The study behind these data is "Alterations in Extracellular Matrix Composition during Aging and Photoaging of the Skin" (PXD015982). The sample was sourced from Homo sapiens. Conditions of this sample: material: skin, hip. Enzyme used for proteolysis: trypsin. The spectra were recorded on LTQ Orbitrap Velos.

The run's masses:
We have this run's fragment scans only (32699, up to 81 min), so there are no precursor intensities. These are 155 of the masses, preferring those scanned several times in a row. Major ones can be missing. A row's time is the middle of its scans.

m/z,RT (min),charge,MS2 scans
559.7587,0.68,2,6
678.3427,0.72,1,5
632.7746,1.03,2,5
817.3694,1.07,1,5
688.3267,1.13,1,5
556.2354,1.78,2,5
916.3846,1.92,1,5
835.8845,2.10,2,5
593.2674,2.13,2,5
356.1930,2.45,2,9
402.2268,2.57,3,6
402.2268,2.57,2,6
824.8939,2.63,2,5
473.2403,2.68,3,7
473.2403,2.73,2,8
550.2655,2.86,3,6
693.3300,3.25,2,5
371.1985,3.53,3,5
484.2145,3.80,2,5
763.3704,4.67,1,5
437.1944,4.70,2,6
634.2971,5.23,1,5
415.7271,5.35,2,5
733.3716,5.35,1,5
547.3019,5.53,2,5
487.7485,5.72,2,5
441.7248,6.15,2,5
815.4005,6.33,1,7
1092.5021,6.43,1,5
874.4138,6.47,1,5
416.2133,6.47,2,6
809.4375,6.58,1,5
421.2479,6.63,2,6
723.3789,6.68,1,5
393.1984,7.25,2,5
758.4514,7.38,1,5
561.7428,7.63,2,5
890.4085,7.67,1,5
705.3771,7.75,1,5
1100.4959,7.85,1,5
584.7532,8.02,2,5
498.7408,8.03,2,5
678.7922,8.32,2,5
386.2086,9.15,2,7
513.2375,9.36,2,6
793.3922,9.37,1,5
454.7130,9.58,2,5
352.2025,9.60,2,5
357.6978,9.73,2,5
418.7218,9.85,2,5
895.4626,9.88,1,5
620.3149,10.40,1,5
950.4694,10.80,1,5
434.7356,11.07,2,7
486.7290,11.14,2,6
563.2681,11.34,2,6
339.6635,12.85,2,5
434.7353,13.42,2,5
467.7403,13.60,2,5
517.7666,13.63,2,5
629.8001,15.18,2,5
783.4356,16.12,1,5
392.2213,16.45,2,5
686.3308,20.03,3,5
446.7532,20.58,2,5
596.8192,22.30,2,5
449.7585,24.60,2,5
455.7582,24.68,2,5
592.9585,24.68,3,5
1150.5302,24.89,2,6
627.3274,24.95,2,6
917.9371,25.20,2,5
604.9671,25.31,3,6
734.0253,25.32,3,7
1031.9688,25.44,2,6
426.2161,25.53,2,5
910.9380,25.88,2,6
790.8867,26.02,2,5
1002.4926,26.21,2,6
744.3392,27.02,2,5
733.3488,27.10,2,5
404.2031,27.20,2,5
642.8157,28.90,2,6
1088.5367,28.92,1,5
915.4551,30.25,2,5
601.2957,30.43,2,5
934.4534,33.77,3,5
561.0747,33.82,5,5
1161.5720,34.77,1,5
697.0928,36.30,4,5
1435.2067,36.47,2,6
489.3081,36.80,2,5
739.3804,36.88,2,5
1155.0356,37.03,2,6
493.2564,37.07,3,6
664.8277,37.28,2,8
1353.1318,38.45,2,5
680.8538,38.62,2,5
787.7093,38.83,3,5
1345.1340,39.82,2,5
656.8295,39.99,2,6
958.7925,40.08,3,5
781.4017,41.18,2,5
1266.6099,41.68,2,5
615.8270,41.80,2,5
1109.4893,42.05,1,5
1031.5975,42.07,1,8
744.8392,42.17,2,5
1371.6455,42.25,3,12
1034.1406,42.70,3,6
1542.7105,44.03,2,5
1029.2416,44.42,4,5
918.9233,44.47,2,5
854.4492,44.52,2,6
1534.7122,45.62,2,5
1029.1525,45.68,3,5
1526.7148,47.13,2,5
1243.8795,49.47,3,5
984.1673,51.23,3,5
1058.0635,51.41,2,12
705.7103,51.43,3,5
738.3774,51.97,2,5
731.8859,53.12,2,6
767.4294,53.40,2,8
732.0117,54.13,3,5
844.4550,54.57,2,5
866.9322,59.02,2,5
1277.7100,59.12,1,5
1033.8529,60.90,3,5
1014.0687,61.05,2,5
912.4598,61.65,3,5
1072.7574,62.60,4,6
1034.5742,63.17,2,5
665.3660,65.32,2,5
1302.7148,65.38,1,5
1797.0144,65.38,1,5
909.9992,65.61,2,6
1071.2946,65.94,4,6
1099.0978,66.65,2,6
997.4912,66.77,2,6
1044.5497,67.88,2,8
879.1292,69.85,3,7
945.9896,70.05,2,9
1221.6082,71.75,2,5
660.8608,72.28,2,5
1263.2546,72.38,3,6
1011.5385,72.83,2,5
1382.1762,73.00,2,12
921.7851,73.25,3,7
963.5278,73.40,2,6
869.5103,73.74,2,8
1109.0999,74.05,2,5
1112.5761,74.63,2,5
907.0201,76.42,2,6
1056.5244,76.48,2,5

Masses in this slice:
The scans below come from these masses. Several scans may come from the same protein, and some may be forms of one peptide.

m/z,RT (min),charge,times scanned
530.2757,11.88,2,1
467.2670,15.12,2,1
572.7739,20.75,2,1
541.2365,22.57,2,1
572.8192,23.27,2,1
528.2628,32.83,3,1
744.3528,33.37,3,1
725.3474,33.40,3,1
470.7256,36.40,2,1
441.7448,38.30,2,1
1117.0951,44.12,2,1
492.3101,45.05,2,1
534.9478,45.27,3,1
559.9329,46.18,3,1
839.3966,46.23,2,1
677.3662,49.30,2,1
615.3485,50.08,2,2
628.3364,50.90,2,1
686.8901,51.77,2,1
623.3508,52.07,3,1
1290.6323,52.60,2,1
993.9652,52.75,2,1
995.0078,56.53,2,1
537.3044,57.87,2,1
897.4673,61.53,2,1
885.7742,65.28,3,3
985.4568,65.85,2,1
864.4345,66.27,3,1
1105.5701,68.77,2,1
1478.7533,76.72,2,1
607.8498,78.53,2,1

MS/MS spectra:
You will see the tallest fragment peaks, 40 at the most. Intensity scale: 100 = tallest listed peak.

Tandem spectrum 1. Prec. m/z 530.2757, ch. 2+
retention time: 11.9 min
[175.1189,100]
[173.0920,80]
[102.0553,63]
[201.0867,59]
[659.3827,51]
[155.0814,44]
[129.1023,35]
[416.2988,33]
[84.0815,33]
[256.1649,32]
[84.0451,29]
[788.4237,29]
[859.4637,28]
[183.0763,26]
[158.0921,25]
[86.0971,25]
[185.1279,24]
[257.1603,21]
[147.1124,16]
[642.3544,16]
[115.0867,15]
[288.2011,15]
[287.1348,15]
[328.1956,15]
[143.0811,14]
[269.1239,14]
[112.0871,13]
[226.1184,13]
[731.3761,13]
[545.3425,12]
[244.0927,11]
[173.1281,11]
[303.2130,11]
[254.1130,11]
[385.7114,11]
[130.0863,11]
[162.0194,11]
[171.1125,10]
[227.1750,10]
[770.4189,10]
Peak annotations:
y1 147.1124
y2 303.2130
y3 416.2988
y4 545.3425
y5 659.3827
y6 788.4237
y7 859.4637
b2 201.0867
y1-H2O 129.1023
y1-NH3 130.0863
y5-NH3 642.3544
y6-H2O 770.4189
y6-H2O++ 385.7114
b2-H2O 183.0763
b3-H2O 254.1130
a1 102.0553
a2 173.0920
internal AA-CO 115.0867
internal AA 143.0811
internal EN 244.0927
imm E-H2O 84.0451
imm K-NH3 84.0815
imm L/I 86.0971
imm R-NH3 112.0871
Sequence: EAAENELRK [99%]
Source protein: Isoform 3 of Dystonin (DST, Q03001-3)

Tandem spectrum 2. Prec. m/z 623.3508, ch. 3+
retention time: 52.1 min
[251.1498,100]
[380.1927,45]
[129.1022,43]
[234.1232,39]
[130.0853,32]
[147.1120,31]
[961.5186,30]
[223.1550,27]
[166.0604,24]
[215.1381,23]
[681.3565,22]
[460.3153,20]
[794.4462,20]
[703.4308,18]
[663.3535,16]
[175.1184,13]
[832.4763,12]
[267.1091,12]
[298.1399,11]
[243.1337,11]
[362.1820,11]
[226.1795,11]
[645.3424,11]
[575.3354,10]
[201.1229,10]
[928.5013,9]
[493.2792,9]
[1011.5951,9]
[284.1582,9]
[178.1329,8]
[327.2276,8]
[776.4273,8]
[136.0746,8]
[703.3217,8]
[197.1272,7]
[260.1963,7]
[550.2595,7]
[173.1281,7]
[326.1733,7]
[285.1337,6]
Peak annotations:
y1 147.1120
y2 260.1963
y4 460.3153
y5 575.3354
y6 703.4308
y7 832.4763
y8 961.5186
b2 251.1498
b3 380.1927
b4 493.2792
b6 681.3565
b7 794.4462
y1-H2O 129.1022
y1-NH3 130.0853
b3-H2O 362.1820
b6-H2O 663.3535
b7-H2O 776.4273
a2 223.1550
internal SL-CO 173.1281
internal LT-H2O 197.1272
internal SL 201.1229
internal LT 215.1381
internal EL 243.1337
internal HE 267.1091
Sequence: LHELTSLLEEKDSLIK [99%]
Source protein: Protein POF1B (POF1B, Q8WVV4)

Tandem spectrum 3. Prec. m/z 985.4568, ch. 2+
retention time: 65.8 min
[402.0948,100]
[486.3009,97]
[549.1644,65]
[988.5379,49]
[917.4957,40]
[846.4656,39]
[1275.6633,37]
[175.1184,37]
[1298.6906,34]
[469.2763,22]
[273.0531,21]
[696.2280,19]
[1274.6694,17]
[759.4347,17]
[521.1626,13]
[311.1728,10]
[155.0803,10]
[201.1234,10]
Peak annotations:
y1 175.1184
y4 486.3009
y7 759.4347
y8 846.4656
y9 917.4957
y10 988.5379
y13 1274.6694
b2 273.0531
b3 402.0948
b4 549.1644
b5 696.2280
y4-NH3 469.2763
Sequence: C[+39.9949]EEFFSQAAASSSVPTLR [40%]
Source protein: Isoform 3 of Dystonin (DST, Q03001-3) (or a close relative), if the peptide is right

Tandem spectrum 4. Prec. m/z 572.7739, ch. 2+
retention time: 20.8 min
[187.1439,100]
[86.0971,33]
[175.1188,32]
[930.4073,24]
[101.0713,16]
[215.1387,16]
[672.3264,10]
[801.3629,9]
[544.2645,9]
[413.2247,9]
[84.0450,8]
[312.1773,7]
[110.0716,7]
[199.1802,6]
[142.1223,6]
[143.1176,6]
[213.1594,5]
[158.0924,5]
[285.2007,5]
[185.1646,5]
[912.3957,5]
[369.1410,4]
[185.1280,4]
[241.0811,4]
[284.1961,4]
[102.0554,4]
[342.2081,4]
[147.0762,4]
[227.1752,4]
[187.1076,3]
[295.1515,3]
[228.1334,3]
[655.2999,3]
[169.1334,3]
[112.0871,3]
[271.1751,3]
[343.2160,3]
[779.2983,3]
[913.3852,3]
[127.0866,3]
Peak annotations:
y1 175.1188
y2 312.1773
y3 413.2247
y4 544.2645
y5 672.3264
y6 801.3629
y7 930.4073
b2 215.1387
y1-NH3 158.0924
y2-NH3 295.1515
y5-NH3 655.2999
y7-H2O 912.3957
y7-NH3 913.3852
a2 187.1439
imm E-H2O 84.0450
imm L/I 86.0971
imm Q 101.0713
imm E 102.0554
imm H 110.0716
imm R-NH3 112.0871
Sequence: TIEEQMTHR [99%]
Source protein: Isoform 3 of Dystonin (DST, Q03001-3)

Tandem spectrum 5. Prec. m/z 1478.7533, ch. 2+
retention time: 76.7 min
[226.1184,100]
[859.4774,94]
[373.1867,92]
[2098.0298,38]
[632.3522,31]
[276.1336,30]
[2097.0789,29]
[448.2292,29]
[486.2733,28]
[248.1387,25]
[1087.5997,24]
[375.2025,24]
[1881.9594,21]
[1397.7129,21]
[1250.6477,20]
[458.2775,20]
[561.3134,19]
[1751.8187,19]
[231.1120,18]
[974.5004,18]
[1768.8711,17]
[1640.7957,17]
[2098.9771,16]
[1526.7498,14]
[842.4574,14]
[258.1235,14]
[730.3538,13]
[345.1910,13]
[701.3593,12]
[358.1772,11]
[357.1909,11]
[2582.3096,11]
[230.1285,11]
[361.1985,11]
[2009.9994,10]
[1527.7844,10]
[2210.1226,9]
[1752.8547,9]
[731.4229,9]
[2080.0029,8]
Peak annotations:
y2 361.1985
y3 448.2292
y4 561.3134
y5 632.3522
y6 731.4229
y7 859.4774
y8 974.5004
y9 1087.5997
y10 1250.6477
y11 1397.7129
y12 1526.7498
y13 1640.7957
y14 1768.8711
y15 1881.9594
y16 2009.9994
y17 2097.0789
y18 2210.1226
y21 2582.3096
b2 276.1336
b3 375.2025
b17 2098.0298
y14-NH3 1751.8187
b2-H2O 258.1235
b3-H2O 357.1909
b3-NH3 358.1772
b6-NH3 730.3538
b7-H2O 842.4574
b17-H2O 2080.0029
a2 248.1387
internal PQ 226.1184
internal PQF 373.1867
internal PQFI 486.2733
internal PQFISQ 701.3593
Sequence: QFVPQFISQLQNEFYLDQVALSWR [99%]
Source protein: Collagen alpha-2(VI) chain (COL6A2, P12110)

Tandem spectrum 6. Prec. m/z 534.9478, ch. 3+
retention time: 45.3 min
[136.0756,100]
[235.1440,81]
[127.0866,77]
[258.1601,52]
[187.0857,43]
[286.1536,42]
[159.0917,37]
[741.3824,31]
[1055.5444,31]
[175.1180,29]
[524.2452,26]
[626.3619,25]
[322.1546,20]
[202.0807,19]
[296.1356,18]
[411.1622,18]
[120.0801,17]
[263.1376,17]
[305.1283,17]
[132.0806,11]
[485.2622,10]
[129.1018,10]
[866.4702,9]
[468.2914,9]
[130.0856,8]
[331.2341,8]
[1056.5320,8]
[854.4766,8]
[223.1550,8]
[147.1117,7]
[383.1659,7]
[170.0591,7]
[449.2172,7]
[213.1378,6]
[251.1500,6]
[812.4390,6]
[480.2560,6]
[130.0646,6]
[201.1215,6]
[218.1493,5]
Peak annotations:
y1 147.1117
y2 218.1493
y3 331.2341
y4 468.2914
y6 626.3619
y7 741.3824
y8 854.4766
y10 1055.5444
b2 286.1536
b3 449.2172
y1-H2O 129.1018
y1-NH3 130.0856
y2-NH3 201.1215
a2 258.1601
internal SN 202.0807
internal HI-CO 223.1550
internal YV-CO 235.1440
internal HI 251.1500
internal YV 263.1376
internal GTH 296.1356
internal DGTH 411.1622
imm Y 136.0756
imm W 159.0917
Sequence: VWYVSNIDGTHIAK [99%]
Source protein: Glucose-6-phosphate isomerase (GPI, P06744)

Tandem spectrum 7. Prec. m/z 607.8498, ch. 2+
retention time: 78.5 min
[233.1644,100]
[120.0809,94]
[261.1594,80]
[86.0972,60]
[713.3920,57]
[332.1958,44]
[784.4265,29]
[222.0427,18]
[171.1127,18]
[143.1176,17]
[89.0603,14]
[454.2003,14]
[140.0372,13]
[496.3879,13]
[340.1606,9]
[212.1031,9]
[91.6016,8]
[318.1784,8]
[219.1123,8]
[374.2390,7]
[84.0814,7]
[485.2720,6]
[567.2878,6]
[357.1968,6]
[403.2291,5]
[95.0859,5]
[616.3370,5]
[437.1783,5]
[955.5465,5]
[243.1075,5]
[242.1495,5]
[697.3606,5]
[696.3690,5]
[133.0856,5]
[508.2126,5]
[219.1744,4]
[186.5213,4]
Peak annotations:
y3 374.2390
y5 616.3370
y6++ 357.1968
y7 784.4265
b2 261.1594
b3 332.1958
b7 713.3920
y4-NH3 485.2720
b7-NH3 696.3690
a2 233.1644
internal AV-CO 143.1176
internal AV 171.1127
internal PN 212.1031
internal FA 219.1123
internal AVA 242.1495
internal NQ 243.1075
internal FAV 318.1784
internal PNQ 340.1606
internal PNQN 454.2003
internal PNQNL 567.2878
imm K-NH3 84.0814
imm L/I 86.0972
imm F 120.0809
Sequence: LFAVAPNQNLK [99%]
Source protein: Collagen alpha-2(VI) chain (COL6A2, P12110)

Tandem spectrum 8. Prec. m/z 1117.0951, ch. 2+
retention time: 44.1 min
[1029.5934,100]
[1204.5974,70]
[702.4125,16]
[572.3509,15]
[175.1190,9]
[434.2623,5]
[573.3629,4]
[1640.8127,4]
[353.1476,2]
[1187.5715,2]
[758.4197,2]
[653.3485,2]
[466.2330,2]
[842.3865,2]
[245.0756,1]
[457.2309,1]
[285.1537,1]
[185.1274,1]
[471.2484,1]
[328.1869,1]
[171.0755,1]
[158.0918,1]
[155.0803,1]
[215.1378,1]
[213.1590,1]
Peak annotations:
y1 175.1190
b2 213.1590
b3 328.1869
y1-NH3 158.0918
Sequence: IVDLAHQGVRPC[+57.0215]DISRQLR [35%]

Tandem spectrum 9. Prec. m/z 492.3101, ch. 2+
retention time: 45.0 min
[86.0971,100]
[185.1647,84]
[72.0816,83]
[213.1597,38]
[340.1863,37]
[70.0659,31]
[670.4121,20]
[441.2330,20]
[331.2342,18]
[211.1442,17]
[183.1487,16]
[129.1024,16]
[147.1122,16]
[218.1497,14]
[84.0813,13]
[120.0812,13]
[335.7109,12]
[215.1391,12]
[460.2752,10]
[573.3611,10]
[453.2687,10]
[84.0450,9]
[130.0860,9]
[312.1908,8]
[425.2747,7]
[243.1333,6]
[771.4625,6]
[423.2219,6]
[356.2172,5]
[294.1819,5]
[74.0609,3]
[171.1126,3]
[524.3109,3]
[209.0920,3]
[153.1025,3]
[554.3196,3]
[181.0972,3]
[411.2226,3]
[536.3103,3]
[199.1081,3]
Peak annotations:
y1 147.1122
y2 218.1497
y3 331.2342
y4 460.2752
y5 573.3611
y6 670.4121
y6++ 335.7109
y7 771.4625
b2 213.1597
y1-H2O 129.1024
y1-NH3 130.0860
a2 185.1647
internal TP-CO 171.1126
internal TP-H2O 181.0972
internal PL-CO 183.1487
internal TP 199.1081
internal PL 211.1442
internal LT 215.1391
internal LE 243.1333
internal LTP-H2O 294.1819
internal LTP 312.1908
internal PLE 340.1863
internal LEI 356.2172
internal LTPL 425.2747
internal TPLE 441.2330
internal PLEI 453.2687
internal PLEIA 524.3109
imm P 70.0659
imm V 72.0816
imm T 74.0609
imm E-H2O 84.0450
imm K-NH3 84.0813
imm L/I 86.0971
Sequence: VLTPLEIAK [99%]
Source protein: Isoform 3 of Dystonin (DST, Q03001-3)

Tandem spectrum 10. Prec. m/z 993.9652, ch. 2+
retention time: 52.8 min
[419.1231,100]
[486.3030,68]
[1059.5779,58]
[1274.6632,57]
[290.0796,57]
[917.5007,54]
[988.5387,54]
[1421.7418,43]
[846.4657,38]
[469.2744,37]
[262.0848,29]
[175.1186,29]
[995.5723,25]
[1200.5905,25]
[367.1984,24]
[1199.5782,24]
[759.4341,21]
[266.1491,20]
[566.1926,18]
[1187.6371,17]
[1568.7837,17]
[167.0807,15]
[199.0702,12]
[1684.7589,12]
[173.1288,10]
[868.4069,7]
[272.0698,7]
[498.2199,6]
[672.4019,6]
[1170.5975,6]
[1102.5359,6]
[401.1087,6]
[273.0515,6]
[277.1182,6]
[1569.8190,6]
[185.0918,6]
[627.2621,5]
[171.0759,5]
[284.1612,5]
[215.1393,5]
Peak annotations:
y1 175.1186
y4 486.3030
y6 672.4019
y7 759.4341
y8 846.4657
y9 917.5007
y10 988.5387
y11 1059.5779
y12 1187.6371
y13 1274.6632
y14 1421.7418
b2 290.0796
b3 419.1231
b4 566.1926
y4-NH3 469.2744
y12-NH3 1170.5975
b2-H2O 272.0698
b3-H2O 401.1087
a2 262.0848
internal TL 215.1393
internal SVP-H2O 266.1491
internal EF 277.1182
internal SVP 284.1612
Sequence: C[+57.0215]EEFFSQAAASSSVPTLR [99%]
Source protein: Isoform 3 of Dystonin (DST, Q03001-3) (or a close relative)

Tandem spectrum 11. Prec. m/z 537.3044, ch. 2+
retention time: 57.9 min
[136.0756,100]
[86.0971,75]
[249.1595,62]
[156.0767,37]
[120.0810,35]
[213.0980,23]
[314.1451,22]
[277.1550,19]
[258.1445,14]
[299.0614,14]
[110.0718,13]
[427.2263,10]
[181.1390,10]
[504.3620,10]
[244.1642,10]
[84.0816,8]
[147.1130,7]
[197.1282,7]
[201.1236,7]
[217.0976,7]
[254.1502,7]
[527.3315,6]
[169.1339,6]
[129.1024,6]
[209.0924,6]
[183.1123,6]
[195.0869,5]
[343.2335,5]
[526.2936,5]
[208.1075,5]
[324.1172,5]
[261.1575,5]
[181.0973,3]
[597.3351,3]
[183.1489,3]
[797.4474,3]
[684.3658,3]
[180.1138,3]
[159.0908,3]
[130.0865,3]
Peak annotations:
y1 156.0767
y2 213.0980
y3 314.1451
y4 427.2263
y5 526.2936
y6 597.3351
y7 684.3658
y8 797.4474
b2 277.1550
y2-H2O 195.0869
a2 249.1595
internal LS-H2O 183.1123
internal LS 201.1236
internal SAV 258.1445
imm L/I 86.0971
imm H 110.0718
imm Y 136.0756
Sequence: YLLSAVLTGH [99%]
Source protein: EMILIN-1 (EMILIN1, Q9Y6C2)

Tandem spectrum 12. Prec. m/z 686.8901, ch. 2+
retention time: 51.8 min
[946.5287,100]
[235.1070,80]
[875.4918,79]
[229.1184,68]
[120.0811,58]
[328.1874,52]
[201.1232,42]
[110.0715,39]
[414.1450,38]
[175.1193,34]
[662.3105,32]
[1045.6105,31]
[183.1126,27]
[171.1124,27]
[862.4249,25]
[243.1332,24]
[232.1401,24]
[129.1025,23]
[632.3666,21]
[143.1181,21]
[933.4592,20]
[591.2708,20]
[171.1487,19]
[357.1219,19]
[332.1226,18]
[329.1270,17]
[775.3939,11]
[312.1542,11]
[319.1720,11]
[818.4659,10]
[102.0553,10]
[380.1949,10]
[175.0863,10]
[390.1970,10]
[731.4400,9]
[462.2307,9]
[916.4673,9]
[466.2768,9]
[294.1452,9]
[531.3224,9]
Peak annotations:
y1 175.1193
y2 232.1401
y3 319.1720
y5 531.3224
y6 632.3666
y7 731.4400
y8 818.4659
y9 875.4918
y10 946.5287
y11 1045.6105
b2 229.1184
b3 328.1874
a2 201.1232
internal VA-CO 143.1181
internal VA 171.1124
Sequence: LDVVAGSVTVLSGR [99%]
Source protein: EMILIN-1 (EMILIN1, Q9Y6C2)

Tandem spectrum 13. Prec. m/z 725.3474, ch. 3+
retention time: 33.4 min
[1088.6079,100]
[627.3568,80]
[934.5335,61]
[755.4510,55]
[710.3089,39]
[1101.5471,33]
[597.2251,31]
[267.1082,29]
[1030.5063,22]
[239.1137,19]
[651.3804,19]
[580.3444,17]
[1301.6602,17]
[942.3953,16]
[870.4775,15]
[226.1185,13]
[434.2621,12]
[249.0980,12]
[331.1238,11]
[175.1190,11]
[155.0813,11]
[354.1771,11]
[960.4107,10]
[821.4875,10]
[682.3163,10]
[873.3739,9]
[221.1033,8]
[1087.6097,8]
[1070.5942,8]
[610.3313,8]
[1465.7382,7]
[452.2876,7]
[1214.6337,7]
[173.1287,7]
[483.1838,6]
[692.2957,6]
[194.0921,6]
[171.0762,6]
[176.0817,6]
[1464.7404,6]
Peak annotations:
y1 175.1190
y5 627.3568
y6 755.4510
y7 870.4775
y8 1030.5063
y9 1101.5471
y10 1214.6337
y11 1301.6602
b2 267.1082
b4 483.1838
b5 597.2251
b6 710.3089
b7 873.3739
b8 960.4107
y5-NH3 610.3313
b2-H2O 249.0980
b6-H2O 692.2957
b8-H2O 942.3953
a2 239.1137
a6 682.3163
internal PQ 226.1185
internal SEN 331.1238
internal PQQ 354.1771
Sequence: HESENLYSIAC[+57.0215]DKPQQVR [99%]
Source protein: Collagen alpha-2(VI) chain (COL6A2, P12110)

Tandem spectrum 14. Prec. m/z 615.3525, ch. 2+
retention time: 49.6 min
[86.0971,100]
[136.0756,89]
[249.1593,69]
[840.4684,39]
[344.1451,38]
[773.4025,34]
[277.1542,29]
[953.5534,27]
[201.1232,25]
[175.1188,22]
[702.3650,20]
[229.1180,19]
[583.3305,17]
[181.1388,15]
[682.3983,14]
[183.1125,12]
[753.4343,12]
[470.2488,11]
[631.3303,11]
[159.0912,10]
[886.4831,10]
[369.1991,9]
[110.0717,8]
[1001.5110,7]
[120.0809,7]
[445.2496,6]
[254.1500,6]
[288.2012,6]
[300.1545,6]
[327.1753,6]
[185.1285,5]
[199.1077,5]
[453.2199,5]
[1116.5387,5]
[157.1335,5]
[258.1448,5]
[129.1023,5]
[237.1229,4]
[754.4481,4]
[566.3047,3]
Compared with scan 11, the neutral mass is about 156.10 Da heavier. Shared peaks include that scan's b2. Shifted by that mass: scan 11's y2 to 369.1991 (y3 here), y3 to 470.2488 (y4 here), y4 to 583.3305 (y5 here), y5 to 682.3983 (y6 here), y6 to 753.4343 (y7 here).
Peak annotations:
y1 175.1188
y3 369.1991
y4 470.2488
y5 583.3305
y6 682.3983
y7 753.4343
y8 840.4684
y9 953.5534
b2 277.1542
y4-NH3 453.2199
y5-NH3 566.3047
a2 249.1593
internal LS-H2O 183.1125
internal LS 201.1232
internal SAV 258.1448
imm L/I 86.0971
imm H 110.0717
imm Y 136.0756
Sequence: YLLSAVLTGHR [99%]
Source protein: EMILIN-1 (EMILIN1, Q9Y6C2)

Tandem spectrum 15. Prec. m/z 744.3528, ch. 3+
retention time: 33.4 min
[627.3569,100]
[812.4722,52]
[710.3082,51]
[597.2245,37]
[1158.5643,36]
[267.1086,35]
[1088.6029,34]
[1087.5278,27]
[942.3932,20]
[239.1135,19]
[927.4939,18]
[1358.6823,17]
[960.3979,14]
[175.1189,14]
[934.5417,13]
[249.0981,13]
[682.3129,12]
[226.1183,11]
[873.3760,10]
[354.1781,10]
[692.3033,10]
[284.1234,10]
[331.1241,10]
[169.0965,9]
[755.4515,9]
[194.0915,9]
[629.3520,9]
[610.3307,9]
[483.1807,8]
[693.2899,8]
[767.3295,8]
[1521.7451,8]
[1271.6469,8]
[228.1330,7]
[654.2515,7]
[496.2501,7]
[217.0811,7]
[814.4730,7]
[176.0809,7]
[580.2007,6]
Against scan 13, the neutral mass is about 57.02 Da heavier. Recurring here: that scan's b2, b4, b5, b6, b7, b8, y1 and y5. Moved by the same mass: scan 13's y6 to 812.4722, y7 to 927.4939, y8 to 1087.5278, y9 to 1158.5643, y10 to 1271.6469.
Peak annotations:
y1 175.1189
y5 627.3569
y6 812.4722
y7 927.4939
y8 1087.5278
y9 1158.5643
y10 1271.6469
y11 1358.6823
y12 1521.7451
b2 267.1086
b4 483.1807
b5 597.2245
b6 710.3082
b7 873.3760
b8 960.3979
y5-NH3 610.3307
b2-H2O 249.0981
b5-NH3 580.2007
b6-H2O 692.3033
b8-H2O 942.3932
a2 239.1135
a6 682.3129
internal ES 217.0811
internal PQ 226.1183
internal NL 228.1330
internal SEN 331.1241
internal PQQ 354.1781
Sequence: HESENLYSIAC[+57.0215]DK[+57.0215]PQQVR [75%]
Source protein: Collagen alpha-2(VI) chain (COL6A2, P12110), if the peptide is right

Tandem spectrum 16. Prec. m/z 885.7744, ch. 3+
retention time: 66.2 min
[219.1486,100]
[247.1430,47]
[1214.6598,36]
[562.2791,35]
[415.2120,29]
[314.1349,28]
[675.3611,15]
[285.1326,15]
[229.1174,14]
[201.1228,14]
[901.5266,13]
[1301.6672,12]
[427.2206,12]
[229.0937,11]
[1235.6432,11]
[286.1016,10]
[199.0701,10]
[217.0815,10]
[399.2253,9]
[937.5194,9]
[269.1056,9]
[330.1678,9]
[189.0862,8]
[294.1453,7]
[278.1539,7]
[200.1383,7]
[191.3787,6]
Peak annotations:
y2 278.1539
y3 415.2120
y4 562.2791
y5 675.3611
y7 901.5266
y10 1214.6598
y11 1301.6672
b2 247.1430
a2 219.1486
internal TS 189.0862
internal DT-H2O 199.0701
internal VT 201.1228
internal DT 217.0815
internal LD 229.1174
internal HM 269.1056
internal FH 285.1326
internal PTD 314.1349
internal PTDI 427.2206
Sequence: FVLDTSESVTM[+15.9949]QSPTDILLFHMK [90%]
Source protein: Collagen alpha-2(VI) chain (COL6A2, P12110)

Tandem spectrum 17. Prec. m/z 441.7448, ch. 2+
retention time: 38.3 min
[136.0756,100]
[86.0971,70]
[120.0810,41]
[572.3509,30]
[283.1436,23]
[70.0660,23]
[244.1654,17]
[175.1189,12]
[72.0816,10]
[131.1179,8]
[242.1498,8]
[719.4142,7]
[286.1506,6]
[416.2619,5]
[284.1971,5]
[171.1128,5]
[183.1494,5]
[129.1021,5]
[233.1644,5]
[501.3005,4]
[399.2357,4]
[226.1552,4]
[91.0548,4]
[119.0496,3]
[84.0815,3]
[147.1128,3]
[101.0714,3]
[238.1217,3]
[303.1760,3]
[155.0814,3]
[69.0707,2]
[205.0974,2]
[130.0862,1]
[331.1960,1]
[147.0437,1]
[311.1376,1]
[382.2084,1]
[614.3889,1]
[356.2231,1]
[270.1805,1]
Peak annotations:
y1 175.1189
y2 303.1760
y3 416.2619
y5 572.3509
y6 719.4142
b2 311.1376
y2-NH3 286.1506
y3-NH3 399.2357
a2 283.1436
internal FG 205.0974
internal LQ 242.1498
internal GVL 270.1805
imm V 72.0816
imm L/I 86.0971
imm Q 101.0714
imm F 120.0810
imm Y 136.0756
Sequence: YFGVLQR [99%]
Source protein: Nurim (NRM, Q8IXM6)

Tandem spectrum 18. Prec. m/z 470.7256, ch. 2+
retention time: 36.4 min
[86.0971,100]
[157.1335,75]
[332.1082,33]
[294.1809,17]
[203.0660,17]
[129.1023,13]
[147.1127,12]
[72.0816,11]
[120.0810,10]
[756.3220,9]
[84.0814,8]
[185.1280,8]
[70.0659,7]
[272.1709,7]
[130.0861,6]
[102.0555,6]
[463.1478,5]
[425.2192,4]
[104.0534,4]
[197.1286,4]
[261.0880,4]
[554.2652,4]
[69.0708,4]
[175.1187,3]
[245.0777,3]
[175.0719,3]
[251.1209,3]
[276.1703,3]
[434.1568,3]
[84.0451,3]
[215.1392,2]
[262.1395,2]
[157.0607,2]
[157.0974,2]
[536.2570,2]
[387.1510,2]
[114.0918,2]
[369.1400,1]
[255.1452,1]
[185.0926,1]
Peak annotations:
y1 147.1127
y2 294.1809
y3 425.2192
y4 554.2652
y6 756.3220
b2 185.1280
y1-H2O 129.1023
y1-NH3 130.0861
y2-H2O 276.1703
y4-H2O 536.2570
a2 157.1335
internal SD-CO 175.0719
internal SD 203.0660
internal DE 245.0777
internal EM 261.0880
internal SDE 332.1082
internal SDEM 463.1478
imm E-H2O 84.0451
imm K-NH3 84.0814
imm L/I 86.0971
imm E 102.0555
imm M 104.0534
imm F 120.0810
Sequence: AISDEMFK [99%]
Source protein: Isoform 3 of Dystonin (DST, Q03001-3) (or a close relative)

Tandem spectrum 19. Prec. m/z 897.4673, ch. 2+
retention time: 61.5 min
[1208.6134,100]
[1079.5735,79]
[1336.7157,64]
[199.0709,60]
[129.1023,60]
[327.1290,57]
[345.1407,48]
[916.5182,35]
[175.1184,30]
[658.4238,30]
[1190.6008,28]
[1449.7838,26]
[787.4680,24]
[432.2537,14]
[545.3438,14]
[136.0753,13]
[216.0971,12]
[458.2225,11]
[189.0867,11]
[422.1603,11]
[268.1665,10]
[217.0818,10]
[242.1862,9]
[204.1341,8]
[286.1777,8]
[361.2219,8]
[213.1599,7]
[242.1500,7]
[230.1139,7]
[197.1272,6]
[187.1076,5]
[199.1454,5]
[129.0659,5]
Peak annotations:
y1 175.1184
y3 361.2219
y4 432.2537
y5 545.3438
y6 658.4238
y7 787.4680
y8 916.5182
y9 1079.5735
y10 1208.6134
y11 1336.7157
y12 1449.7838
b2 217.0818
b3 345.1407
b4 458.2225
y10-H2O 1190.6008
b2-H2O 199.0709
b3-H2O 327.1290
a2 189.0867
internal SV 187.1076
internal TQ 230.1139
internal QL 242.1500
internal LK 242.1862
imm Y 136.0753
Sequence: DTQLKEYEELLASVR [99%]
Source protein: Protein POF1B (POF1B, Q8WVV4)

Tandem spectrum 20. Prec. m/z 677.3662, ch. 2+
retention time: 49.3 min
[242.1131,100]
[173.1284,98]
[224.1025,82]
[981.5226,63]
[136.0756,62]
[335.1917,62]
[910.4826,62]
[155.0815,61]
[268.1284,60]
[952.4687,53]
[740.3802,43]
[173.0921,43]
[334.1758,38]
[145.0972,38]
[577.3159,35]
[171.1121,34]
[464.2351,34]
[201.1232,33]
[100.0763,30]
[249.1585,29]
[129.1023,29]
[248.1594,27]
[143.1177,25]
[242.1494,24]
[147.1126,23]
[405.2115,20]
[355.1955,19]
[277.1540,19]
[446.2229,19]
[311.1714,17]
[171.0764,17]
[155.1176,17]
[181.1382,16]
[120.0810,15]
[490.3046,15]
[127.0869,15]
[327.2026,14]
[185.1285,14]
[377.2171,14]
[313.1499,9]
Peak annotations:
y1 147.1126
y2 248.1594
y3 335.1917
y4 464.2351
y5 577.3159
y6 740.3802
y8 910.4826
y9 981.5226
b2 173.0921
y1-H2O 129.1023
y4-H2O 446.2229
b2-H2O 155.0815
b3-H2O 242.1131
b4-H2O 355.1955
a2 145.0972
internal GL-CO 143.1177
internal GL 171.1121
internal SI-CO 173.1284
internal IA 185.1285
internal SI 201.1232
internal IAG 242.1494
internal LY-CO 249.1585
internal LY 277.1540
internal GLY 334.1758
internal AGLY 405.2115
imm Y 136.0756
Sequence: ATSIAGLYLESTK [99%]
Source protein: Isoform 3 of Dystonin (DST, Q03001-3)

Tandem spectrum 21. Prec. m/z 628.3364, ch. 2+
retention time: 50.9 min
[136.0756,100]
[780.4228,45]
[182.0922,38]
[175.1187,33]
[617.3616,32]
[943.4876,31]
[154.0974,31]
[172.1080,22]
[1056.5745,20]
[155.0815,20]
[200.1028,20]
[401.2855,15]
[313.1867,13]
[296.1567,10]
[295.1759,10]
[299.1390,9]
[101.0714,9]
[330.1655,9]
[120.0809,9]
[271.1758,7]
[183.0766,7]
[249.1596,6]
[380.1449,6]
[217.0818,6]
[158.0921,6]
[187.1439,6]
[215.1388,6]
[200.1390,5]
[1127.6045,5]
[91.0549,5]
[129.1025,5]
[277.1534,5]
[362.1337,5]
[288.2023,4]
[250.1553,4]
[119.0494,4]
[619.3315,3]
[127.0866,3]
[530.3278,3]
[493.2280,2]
Peak annotations:
y1 175.1187
y2 288.2023
y3 401.2855
y4 530.3278
y5 617.3616
y6 780.4228
y7 943.4876
y8 1056.5745
y9 1127.6045
b2 200.1028
b3 313.1867
y1-NH3 158.0921
y2-NH3 271.1758
b2-H2O 182.0922
b2-NH3 183.0766
b3-H2O 295.1759
b3-NH3 296.1567
a1 101.0714
a2 172.1080
parent-H2O++ 619.3315
internal SE 217.0818
internal LY-CO 249.1596
internal LY 277.1534
internal SEL 330.1655
internal YSE-H2O 362.1337
internal YSE 380.1449
internal YSEL 493.2280
imm Y 136.0756
Sequence: QALYYSELLR [99%]
Source protein: Isoform 3 of Dystonin (DST, Q03001-3)

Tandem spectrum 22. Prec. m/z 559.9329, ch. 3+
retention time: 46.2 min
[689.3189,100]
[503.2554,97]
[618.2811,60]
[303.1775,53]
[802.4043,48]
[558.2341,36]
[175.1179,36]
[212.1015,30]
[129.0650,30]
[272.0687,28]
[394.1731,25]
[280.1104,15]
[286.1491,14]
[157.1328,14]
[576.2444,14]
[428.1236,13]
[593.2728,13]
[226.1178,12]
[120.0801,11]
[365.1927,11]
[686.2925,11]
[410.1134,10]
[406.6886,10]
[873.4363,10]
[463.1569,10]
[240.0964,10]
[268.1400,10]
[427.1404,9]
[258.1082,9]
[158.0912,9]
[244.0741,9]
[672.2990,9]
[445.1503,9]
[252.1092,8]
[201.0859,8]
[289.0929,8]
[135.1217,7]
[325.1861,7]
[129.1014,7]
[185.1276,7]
Peak annotations:
y1 175.1179
y2 303.1775
y4 503.2554
y5 618.2811
y6 689.3189
y7 802.4043
y8 873.4363
b2 289.0929
b4 463.1569
b5 576.2444
y1-NH3 158.0912
y2-NH3 286.1491
y6-NH3 672.2990
b2-NH3 272.0687
b4-H2O 445.1503
b5-H2O 558.2341
b6-H2O 686.2925
internal AI-CO 157.1328
internal AI 185.1276
internal AE 201.0859
internal EQ-H2O 240.0964
internal EQ 258.1082
Sequence: QC[+57.0215]SSLQTAIADAEQR [99%]
Source protein: Keratin, type II cytoskeletal 75 (KRT75, O95678) (or a close relative)

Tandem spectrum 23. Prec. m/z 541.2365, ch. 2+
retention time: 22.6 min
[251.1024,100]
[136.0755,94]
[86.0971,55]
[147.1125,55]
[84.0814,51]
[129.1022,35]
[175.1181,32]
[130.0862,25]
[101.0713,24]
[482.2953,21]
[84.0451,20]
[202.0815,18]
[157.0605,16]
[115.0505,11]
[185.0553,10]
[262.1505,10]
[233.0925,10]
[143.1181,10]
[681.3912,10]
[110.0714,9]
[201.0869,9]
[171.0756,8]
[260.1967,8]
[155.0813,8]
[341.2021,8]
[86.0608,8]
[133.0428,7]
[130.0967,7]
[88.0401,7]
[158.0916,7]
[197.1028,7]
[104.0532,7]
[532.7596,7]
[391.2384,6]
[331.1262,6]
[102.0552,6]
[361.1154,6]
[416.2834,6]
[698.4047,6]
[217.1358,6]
Peak annotations:
y1 147.1125
y2 260.1967
y3 391.2384
b2 202.0815
b3 331.1262
y1-H2O 129.1022
y1-NH3 130.0862
b2-NH3 185.0553
internal EC[+57.0215]A 361.1154
imm E-H2O 84.0451
imm K-NH3 84.0814
imm L/I 86.0971
imm E 102.0552
imm M 104.0532
imm C(cam) 133.0428
Sequence: SNEC[+57.0215]AEMLK [98%]
Source protein: Isoform 3 of Dystonin (DST, Q03001-3)

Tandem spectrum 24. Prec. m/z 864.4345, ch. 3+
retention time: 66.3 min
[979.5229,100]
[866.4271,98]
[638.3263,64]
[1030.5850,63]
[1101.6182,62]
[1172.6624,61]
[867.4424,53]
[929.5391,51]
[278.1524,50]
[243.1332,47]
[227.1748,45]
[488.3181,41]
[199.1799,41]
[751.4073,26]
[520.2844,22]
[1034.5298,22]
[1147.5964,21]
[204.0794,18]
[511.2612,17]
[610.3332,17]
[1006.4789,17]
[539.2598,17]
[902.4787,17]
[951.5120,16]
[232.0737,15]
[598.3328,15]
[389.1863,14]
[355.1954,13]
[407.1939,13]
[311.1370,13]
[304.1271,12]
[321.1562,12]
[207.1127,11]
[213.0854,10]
Peak annotations:
y2 278.1524
y3 407.1939
y4 520.2844
y9 1034.5298
y10 1147.5964
b6 539.2598
b7 638.3263
b8 751.4073
b9 866.4271
b10 979.5229
y3-H2O 389.1863
y8-NH3 902.4787
a6 511.2612
a7 610.3332
internal AC[+57.0215]-CO 204.0794
internal AC[+57.0215] 232.0737
internal LE 243.1332
Sequence: AATTGHVIDIYAC[+57.0215]ALDQTGLLEMK [90%]
Source protein: Protein transport protein Sec23A (SEC23A, Q15436)
Apparently also in the isolation window: LLEAQAATGGIVDLLSR, 2+, precursor 863.99. Ions: b2 227.1748, y4 488.3181, y9 929.5391, y10 1030.5850, y11 1101.6182, y12 1172.6624

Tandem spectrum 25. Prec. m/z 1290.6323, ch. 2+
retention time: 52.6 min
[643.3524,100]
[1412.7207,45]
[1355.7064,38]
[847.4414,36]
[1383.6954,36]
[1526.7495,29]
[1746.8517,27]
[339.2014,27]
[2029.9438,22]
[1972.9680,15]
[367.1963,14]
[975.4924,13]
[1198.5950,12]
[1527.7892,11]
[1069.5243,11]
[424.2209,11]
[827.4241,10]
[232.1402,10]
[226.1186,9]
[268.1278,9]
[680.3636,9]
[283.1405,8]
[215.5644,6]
Peak annotations:
y2 232.1402
y6 643.3524
y8 847.4414
y9 975.4924
y13 1355.7064
y14 1412.7207
y17 1746.8517
internal PQ 226.1186
internal P[+15.9949]GP 268.1278
internal GPQ 283.1405
internal P[+15.9949]GPV 367.1963
internal P[+15.9949]GPVG 424.2209
Sequence: GQP[+15.9949]GPVGPQGYNGPP[+15.9949]GLQGFP[+15.9949]GLQGR [25%]
Source protein: Collagen alpha-2(IV) chain (COL4A2, P08572), if the peptide is right

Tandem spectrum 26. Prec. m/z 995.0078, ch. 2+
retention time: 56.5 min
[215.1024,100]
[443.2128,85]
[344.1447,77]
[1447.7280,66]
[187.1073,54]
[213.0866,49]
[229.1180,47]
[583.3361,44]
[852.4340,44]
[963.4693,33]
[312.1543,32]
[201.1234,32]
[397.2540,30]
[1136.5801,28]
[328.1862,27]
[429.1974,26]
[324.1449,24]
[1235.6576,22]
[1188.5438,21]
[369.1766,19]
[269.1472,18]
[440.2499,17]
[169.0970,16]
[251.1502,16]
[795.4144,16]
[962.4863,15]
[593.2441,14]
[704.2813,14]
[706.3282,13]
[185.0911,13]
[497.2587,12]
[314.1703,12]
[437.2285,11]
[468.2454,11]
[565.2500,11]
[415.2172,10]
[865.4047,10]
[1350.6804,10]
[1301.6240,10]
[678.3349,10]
Peak annotations: -
Sequence: unidentified

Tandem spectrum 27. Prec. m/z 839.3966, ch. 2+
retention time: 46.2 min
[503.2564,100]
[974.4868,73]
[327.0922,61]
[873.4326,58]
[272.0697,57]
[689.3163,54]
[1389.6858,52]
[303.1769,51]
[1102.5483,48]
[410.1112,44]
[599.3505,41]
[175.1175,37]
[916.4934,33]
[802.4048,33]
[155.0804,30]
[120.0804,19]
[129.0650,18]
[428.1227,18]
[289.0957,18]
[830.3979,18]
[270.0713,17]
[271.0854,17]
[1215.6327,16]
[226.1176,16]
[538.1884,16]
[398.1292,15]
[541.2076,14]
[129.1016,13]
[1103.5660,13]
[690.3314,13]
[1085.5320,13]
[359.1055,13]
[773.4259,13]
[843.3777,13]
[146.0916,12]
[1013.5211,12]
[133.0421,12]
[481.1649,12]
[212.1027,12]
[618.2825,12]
Same neutral mass as scan 22, at another charge and at about the same time. The peaks in common include scan 22's b2, y1, y2, y4, y5, y6, y7 and y8.
Peak annotations:
y1 175.1175
y2 303.1769
y4 503.2564
y5 618.2825
y6 689.3163
y7 802.4048
y8 873.4326
y9 974.4868
y10 1102.5483
y11 1215.6327
y13 1389.6858
b2 289.0957
y10-NH3 1085.5320
b2-H2O 271.0854
b2-NH3 272.0697
b3-NH3 359.1055
parent-H2O++ 830.3979
imm C(cam) 133.0421
Sequence: QC[+57.0215]SSLQTAIADAEQR [99%]
Source protein: Keratin, type II cytoskeletal 75 (KRT75, O95678) (or a close relative)

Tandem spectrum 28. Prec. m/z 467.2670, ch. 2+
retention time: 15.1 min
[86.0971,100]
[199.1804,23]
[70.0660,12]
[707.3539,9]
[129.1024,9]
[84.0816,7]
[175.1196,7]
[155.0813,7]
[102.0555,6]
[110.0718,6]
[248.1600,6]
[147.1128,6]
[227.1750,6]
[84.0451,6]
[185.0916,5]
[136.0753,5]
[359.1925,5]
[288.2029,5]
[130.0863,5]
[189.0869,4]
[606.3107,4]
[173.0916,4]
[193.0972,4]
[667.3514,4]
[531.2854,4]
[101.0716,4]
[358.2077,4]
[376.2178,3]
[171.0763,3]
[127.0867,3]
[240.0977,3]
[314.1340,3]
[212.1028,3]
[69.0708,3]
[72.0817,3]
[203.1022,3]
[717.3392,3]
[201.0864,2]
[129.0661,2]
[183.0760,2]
Peak annotations:
y1 147.1128
y2 248.1600
y3 376.2178
y5 606.3107
y6 707.3539
b2 227.1750
y1-H2O 129.1024
y1-NH3 130.0863
y3-H2O 358.2077
y3-NH3 359.1925
a2 199.1804
internal TT-H2O 185.0916
internal TT 203.1022
imm E-H2O 84.0451
imm K-NH3 84.0816
imm L/I 86.0971
imm Q 101.0716
imm E 102.0555
Sequence: ILTTEQTK [99%]
Source protein: Isoform 3 of Dystonin (DST, Q03001-3) (or a close relative)

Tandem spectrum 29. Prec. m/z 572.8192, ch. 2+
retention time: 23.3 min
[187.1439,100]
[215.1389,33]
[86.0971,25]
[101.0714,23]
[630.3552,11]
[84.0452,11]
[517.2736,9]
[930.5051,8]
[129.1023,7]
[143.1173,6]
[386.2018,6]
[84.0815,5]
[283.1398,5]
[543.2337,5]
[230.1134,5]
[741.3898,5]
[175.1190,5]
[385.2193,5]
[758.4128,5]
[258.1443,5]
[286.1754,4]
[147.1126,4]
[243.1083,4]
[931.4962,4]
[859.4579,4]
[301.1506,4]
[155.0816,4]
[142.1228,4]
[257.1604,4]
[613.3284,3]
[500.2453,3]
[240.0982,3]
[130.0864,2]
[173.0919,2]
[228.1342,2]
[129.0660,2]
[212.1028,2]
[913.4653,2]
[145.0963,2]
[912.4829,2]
Peak annotations:
y1 147.1126
y4 517.2736
y5 630.3552
y6 758.4128
y7 859.4579
y8 930.5051
b2 215.1389
b3 286.1754
y1-H2O 129.1023
y1-NH3 130.0864
y2-H2O 257.1604
y2-NH3 258.1443
y3-H2O 385.2193
y3-NH3 386.2018
y4-NH3 500.2453
y5-NH3 613.3284
y6-NH3 741.3898
y8-H2O 912.4829
y8-NH3 913.4653
a2 187.1439
internal AT-CO 145.0963
internal AT-H2O 155.0816
internal AT 173.0919
internal TQ-H2O 212.1028
internal LN 228.1342
internal TQ 230.1134
internal NQ 243.1083
internal ATQ-H2O 283.1398
internal ATQ 301.1506
imm Q-NH3 84.0452
imm K-NH3 84.0815
imm L/I 86.0971
imm Q 101.0714
Sequence: TLATQLNQQK [99%]
Source protein: Isoform 3 of Dystonin (DST, Q03001-3) (or a close relative)

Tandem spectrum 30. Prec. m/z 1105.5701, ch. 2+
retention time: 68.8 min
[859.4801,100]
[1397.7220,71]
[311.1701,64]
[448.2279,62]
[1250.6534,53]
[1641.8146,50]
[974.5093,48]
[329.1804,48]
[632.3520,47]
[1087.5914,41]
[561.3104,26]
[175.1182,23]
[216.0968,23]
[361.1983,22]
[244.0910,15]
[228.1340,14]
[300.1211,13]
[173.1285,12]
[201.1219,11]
Relative to scan 5, this peptide measures about 746.37 Da lighter. Recurring here: scan 5's y3, y4, y5, y7, y8, y9, y10 and y11.
Peak annotations:
y1 175.1182
y2 361.1983
y3 448.2279
y4 561.3104
y5 632.3520
y7 859.4801
y8 974.5093
y9 1087.5914
y10 1250.6534
y11 1397.7220
b2 201.1219
b3 329.1804
b3-H2O 311.1701
a2 173.1285
internal SQ 216.0968
internal QV 228.1340
internal NE 244.0910
Sequence: ISQLQNEFYLDQVALSWR [99%]
Source protein: Collagen alpha-2(VI) chain (COL6A2, P12110)

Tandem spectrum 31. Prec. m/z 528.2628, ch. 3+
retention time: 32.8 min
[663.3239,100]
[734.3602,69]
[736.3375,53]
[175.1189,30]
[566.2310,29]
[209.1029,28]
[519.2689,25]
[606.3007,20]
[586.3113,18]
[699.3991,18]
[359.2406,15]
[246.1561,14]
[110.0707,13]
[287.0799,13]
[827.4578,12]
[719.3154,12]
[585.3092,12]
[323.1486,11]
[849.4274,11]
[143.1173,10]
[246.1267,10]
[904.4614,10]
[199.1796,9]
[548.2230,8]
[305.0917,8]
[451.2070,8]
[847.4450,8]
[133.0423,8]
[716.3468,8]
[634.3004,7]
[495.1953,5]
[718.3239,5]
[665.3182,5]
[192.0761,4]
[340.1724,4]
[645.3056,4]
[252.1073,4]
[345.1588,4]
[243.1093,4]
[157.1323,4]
Peak annotations:
y1 175.1189
y2 246.1561
y3 359.2406
y4 519.2689
y5 606.3007
y6 663.3239
y7 734.3602
y8 847.4450
y9 904.4614
b2 209.1029
b3 323.1486
b4 451.2070
b5 566.2310
b7 736.3375
b8 849.4274
y7-H2O 716.3468
b5-H2O 548.2230
b7-H2O 718.3239
b7-NH3 719.3154
internal NQ 243.1093
internal HN 252.1073
internal GSC[+57.0215]-H2O 287.0799
internal GSC[+57.0215] 305.0917
internal C[+57.0215]LA 345.1588
internal HNQD 495.1953
imm H 110.0707
imm C(cam) 133.0423
Sequence: AHNQDLGLAGSC[+57.0215]LAR [99%]
Source protein: Collagen alpha-2(IV) chain (COL4A2, P08572)

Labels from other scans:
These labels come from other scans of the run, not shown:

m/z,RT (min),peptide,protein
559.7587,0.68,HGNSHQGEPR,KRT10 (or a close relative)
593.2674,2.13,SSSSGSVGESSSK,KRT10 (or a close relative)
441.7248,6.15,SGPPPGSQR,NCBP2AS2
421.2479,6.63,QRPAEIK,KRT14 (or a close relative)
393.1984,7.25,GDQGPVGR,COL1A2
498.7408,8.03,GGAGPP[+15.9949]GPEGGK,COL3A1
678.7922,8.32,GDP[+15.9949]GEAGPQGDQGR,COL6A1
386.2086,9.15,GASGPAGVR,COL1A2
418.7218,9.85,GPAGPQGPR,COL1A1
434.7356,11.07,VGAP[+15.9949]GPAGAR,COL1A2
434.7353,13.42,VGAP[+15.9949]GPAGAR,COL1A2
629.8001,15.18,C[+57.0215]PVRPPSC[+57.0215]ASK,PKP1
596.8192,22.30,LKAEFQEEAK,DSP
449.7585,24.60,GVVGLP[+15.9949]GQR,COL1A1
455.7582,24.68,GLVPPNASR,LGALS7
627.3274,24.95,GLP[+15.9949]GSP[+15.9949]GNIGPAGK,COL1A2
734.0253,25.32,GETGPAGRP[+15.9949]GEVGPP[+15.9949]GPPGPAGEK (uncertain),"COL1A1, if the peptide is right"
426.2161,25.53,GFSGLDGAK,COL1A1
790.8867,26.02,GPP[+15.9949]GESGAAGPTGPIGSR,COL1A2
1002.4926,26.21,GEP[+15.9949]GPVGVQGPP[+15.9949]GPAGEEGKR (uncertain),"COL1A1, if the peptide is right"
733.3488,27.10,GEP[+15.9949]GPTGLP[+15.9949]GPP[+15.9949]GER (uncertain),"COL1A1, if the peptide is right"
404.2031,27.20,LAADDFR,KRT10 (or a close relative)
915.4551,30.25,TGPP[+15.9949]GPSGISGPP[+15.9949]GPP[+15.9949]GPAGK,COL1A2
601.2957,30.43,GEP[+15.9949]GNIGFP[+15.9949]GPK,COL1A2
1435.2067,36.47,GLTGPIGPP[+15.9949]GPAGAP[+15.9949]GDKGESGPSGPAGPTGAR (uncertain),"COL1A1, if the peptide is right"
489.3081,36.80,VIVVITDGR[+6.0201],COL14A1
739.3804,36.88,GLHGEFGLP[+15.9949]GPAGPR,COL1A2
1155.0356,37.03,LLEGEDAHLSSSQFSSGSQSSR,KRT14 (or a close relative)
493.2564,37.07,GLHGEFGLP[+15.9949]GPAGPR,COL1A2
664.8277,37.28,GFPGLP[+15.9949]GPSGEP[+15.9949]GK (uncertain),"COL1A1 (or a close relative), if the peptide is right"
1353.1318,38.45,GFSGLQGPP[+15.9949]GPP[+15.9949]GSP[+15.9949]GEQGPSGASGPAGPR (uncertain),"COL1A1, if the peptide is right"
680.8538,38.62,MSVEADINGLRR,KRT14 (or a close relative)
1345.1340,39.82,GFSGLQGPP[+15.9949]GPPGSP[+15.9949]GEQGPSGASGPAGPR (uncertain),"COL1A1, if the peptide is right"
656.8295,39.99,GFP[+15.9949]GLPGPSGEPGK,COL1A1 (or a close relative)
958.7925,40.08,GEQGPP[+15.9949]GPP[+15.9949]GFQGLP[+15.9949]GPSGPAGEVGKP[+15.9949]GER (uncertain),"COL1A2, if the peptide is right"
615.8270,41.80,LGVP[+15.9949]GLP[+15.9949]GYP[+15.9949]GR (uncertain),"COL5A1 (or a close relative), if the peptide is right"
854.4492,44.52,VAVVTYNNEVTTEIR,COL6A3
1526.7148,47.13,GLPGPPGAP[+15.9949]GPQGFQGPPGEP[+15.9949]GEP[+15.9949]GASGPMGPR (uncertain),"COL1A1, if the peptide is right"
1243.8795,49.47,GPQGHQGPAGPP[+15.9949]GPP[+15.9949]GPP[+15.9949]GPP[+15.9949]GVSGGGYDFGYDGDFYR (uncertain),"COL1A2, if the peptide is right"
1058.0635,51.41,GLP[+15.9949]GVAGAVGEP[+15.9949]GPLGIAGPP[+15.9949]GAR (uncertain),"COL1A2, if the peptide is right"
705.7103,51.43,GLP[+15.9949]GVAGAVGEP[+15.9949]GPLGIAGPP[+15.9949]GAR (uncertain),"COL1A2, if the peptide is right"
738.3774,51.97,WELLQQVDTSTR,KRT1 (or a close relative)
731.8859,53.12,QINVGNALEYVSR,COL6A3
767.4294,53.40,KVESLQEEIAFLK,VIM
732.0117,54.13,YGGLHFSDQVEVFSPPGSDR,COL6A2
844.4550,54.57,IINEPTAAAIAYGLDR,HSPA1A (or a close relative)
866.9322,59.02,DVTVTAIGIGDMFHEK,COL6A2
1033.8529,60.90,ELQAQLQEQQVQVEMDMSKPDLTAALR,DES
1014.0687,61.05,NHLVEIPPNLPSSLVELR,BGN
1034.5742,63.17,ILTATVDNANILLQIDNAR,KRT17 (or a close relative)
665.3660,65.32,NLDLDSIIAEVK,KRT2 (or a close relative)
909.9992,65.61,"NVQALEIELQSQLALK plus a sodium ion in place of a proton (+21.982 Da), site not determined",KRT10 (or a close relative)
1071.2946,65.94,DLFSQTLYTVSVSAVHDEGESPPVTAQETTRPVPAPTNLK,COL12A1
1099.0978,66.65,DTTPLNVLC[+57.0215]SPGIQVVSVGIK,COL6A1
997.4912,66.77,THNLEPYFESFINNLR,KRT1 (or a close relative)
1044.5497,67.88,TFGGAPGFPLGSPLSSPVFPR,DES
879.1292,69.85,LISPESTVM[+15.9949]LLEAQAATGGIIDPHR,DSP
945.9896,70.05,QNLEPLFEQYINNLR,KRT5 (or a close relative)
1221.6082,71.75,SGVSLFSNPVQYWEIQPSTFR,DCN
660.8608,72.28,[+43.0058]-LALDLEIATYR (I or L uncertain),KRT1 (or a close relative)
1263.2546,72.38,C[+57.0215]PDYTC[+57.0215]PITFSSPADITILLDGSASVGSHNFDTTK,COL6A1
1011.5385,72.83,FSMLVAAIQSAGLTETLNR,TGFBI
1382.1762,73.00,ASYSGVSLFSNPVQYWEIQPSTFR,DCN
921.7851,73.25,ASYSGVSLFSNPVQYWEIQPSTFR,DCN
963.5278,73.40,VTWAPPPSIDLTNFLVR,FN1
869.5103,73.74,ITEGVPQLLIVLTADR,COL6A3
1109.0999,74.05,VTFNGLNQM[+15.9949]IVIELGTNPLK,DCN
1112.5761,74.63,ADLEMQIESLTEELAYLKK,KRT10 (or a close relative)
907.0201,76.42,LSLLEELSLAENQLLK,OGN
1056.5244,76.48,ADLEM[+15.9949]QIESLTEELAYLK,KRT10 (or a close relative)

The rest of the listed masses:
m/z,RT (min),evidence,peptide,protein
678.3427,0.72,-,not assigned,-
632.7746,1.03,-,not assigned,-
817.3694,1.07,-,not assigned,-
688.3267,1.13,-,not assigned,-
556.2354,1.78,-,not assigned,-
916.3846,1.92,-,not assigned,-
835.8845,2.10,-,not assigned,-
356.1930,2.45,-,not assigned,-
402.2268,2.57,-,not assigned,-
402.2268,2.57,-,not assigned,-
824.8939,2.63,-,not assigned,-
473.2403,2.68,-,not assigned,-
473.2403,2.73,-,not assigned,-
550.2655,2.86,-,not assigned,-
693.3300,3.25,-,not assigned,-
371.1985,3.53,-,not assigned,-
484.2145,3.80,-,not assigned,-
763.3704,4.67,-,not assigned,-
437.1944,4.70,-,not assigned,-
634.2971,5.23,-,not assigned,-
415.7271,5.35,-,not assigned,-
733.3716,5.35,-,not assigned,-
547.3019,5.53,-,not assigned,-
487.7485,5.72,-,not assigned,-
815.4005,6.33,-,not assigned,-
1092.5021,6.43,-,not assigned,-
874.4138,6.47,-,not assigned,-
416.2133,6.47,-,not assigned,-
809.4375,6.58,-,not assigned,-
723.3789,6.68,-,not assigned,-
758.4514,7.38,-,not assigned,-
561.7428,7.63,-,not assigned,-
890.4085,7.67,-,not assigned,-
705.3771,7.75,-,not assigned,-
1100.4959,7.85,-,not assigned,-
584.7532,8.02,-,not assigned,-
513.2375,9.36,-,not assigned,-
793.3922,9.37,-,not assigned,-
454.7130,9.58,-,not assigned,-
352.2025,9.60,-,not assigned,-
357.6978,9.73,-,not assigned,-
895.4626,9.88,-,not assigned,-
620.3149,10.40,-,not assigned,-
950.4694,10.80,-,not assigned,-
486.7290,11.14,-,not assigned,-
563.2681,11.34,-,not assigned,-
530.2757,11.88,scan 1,EAAENELRK,DST
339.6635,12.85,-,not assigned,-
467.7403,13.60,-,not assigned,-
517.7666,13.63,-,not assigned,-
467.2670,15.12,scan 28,ILTTEQTK,DST (or a close relative)
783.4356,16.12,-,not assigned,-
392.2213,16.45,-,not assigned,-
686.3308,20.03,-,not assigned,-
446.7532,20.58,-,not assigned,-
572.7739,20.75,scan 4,TIEEQMTHR,DST
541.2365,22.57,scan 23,SNEC[+57.0215]AEMLK,DST
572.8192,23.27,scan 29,TLATQLNQQK,DST (or a close relative)
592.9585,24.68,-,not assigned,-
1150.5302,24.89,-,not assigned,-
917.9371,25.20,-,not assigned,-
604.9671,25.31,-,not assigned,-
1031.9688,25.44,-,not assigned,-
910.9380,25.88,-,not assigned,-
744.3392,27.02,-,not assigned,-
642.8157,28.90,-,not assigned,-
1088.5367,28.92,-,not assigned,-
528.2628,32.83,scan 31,AHNQDLGLAGSC[+57.0215]LAR,COL4A2
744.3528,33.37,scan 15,HESENLYSIAC[+57.0215]DK[+57.0215]PQQVR (uncertain),"COL6A2, if the peptide is right"
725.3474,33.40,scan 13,HESENLYSIAC[+57.0215]DKPQQVR,COL6A2
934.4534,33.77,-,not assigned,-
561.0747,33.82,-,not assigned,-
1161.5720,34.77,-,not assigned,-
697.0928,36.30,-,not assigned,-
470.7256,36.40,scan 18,AISDEMFK,DST (or a close relative)
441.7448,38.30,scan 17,YFGVLQR,NRM
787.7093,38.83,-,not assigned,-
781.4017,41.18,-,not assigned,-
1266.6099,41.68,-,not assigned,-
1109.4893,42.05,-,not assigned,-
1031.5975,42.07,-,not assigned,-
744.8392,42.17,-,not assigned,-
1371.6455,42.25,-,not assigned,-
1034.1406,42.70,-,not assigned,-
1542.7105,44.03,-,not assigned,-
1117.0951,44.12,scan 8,IVDLAHQGVRPC[+57.0215]DISRQLR (only a guess),-
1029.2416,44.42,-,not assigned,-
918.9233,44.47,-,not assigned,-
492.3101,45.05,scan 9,VLTPLEIAK,DST
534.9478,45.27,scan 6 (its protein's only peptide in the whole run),VWYVSNIDGTHIAK,GPI (rests on one peptide)
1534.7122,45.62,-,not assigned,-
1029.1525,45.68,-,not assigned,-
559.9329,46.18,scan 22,QC[+57.0215]SSLQTAIADAEQR,KRT75 (or a close relative)
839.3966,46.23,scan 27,QC[+57.0215]SSLQTAIADAEQR,KRT75 (or a close relative)
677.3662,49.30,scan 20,ATSIAGLYLESTK,DST
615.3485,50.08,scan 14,YLLSAVLTGHR,EMILIN1
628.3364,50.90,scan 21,QALYYSELLR,DST
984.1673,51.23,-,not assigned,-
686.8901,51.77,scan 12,LDVVAGSVTVLSGR,EMILIN1
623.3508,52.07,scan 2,LHELTSLLEEKDSLIK,POF1B
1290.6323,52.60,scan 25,GQP[+15.9949]GPVGPQGYNGPP[+15.9949]GLQGFP[+15.9949]GLQGR (only a guess),"COL4A2, if the peptide is right"
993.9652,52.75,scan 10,C[+57.0215]EEFFSQAAASSSVPTLR,DST (or a close relative)
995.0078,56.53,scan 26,not assigned,-
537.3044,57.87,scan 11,YLLSAVLTGH,EMILIN1
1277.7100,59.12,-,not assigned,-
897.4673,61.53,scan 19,DTQLKEYEELLASVR,POF1B
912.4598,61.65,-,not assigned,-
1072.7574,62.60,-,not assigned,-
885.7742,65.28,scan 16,FVLDTSESVTM[+15.9949]QSPTDILLFHMK,COL6A2
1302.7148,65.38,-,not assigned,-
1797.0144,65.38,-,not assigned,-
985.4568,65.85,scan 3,C[+39.9949]EEFFSQAAASSSVPTLR (only a guess),"DST (or a close relative), if the peptide is right"
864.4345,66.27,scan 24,AATTGHVIDIYAC[+57.0215]ALDQTGLLEMK,SEC23A
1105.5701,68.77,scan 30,ISQLQNEFYLDQVALSWR,COL6A2
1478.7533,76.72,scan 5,QFVPQFISQLQNEFYLDQVALSWR,COL6A2
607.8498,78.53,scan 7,LFAVAPNQNLK,COL6A2

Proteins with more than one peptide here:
- Scans 1, 4, 9, 10, 18, 20, 21, 23, 28 and 29: 10 peptides of Isoform 3 of Dystonin (DST, Q03001-3). These scans cover residues 163-170, 804-821, 915-922, 1000-1009, 1166-1174, 1565-1573, 1727-1735, 2011-2019, 2136-2148 and 2299-2308 of its 2649 residues. 4 of the peptides could also come from a close relative. Scan 3 may belong here too.
- Scans 2 and 19: 2 peptides of Protein POF1B (POF1B, Q8WVV4). These scans cover residues 367-381 and 503-518 of its 589 residues.
- Scans 5, 7, 13, 16 and 30: 5 peptides of Collagen alpha-2(VI) chain (COL6A2, P12110). These scans cover residues 49-95, 187-197 and 767-784 of its 1019 residues. Scan 15 may belong here too.
- Scans 11, 12 and 14: 3 peptides of EMILIN-1 (EMILIN1, Q9Y6C2). These scans cover residues 369-382 and 915-925 of its 1016 residues.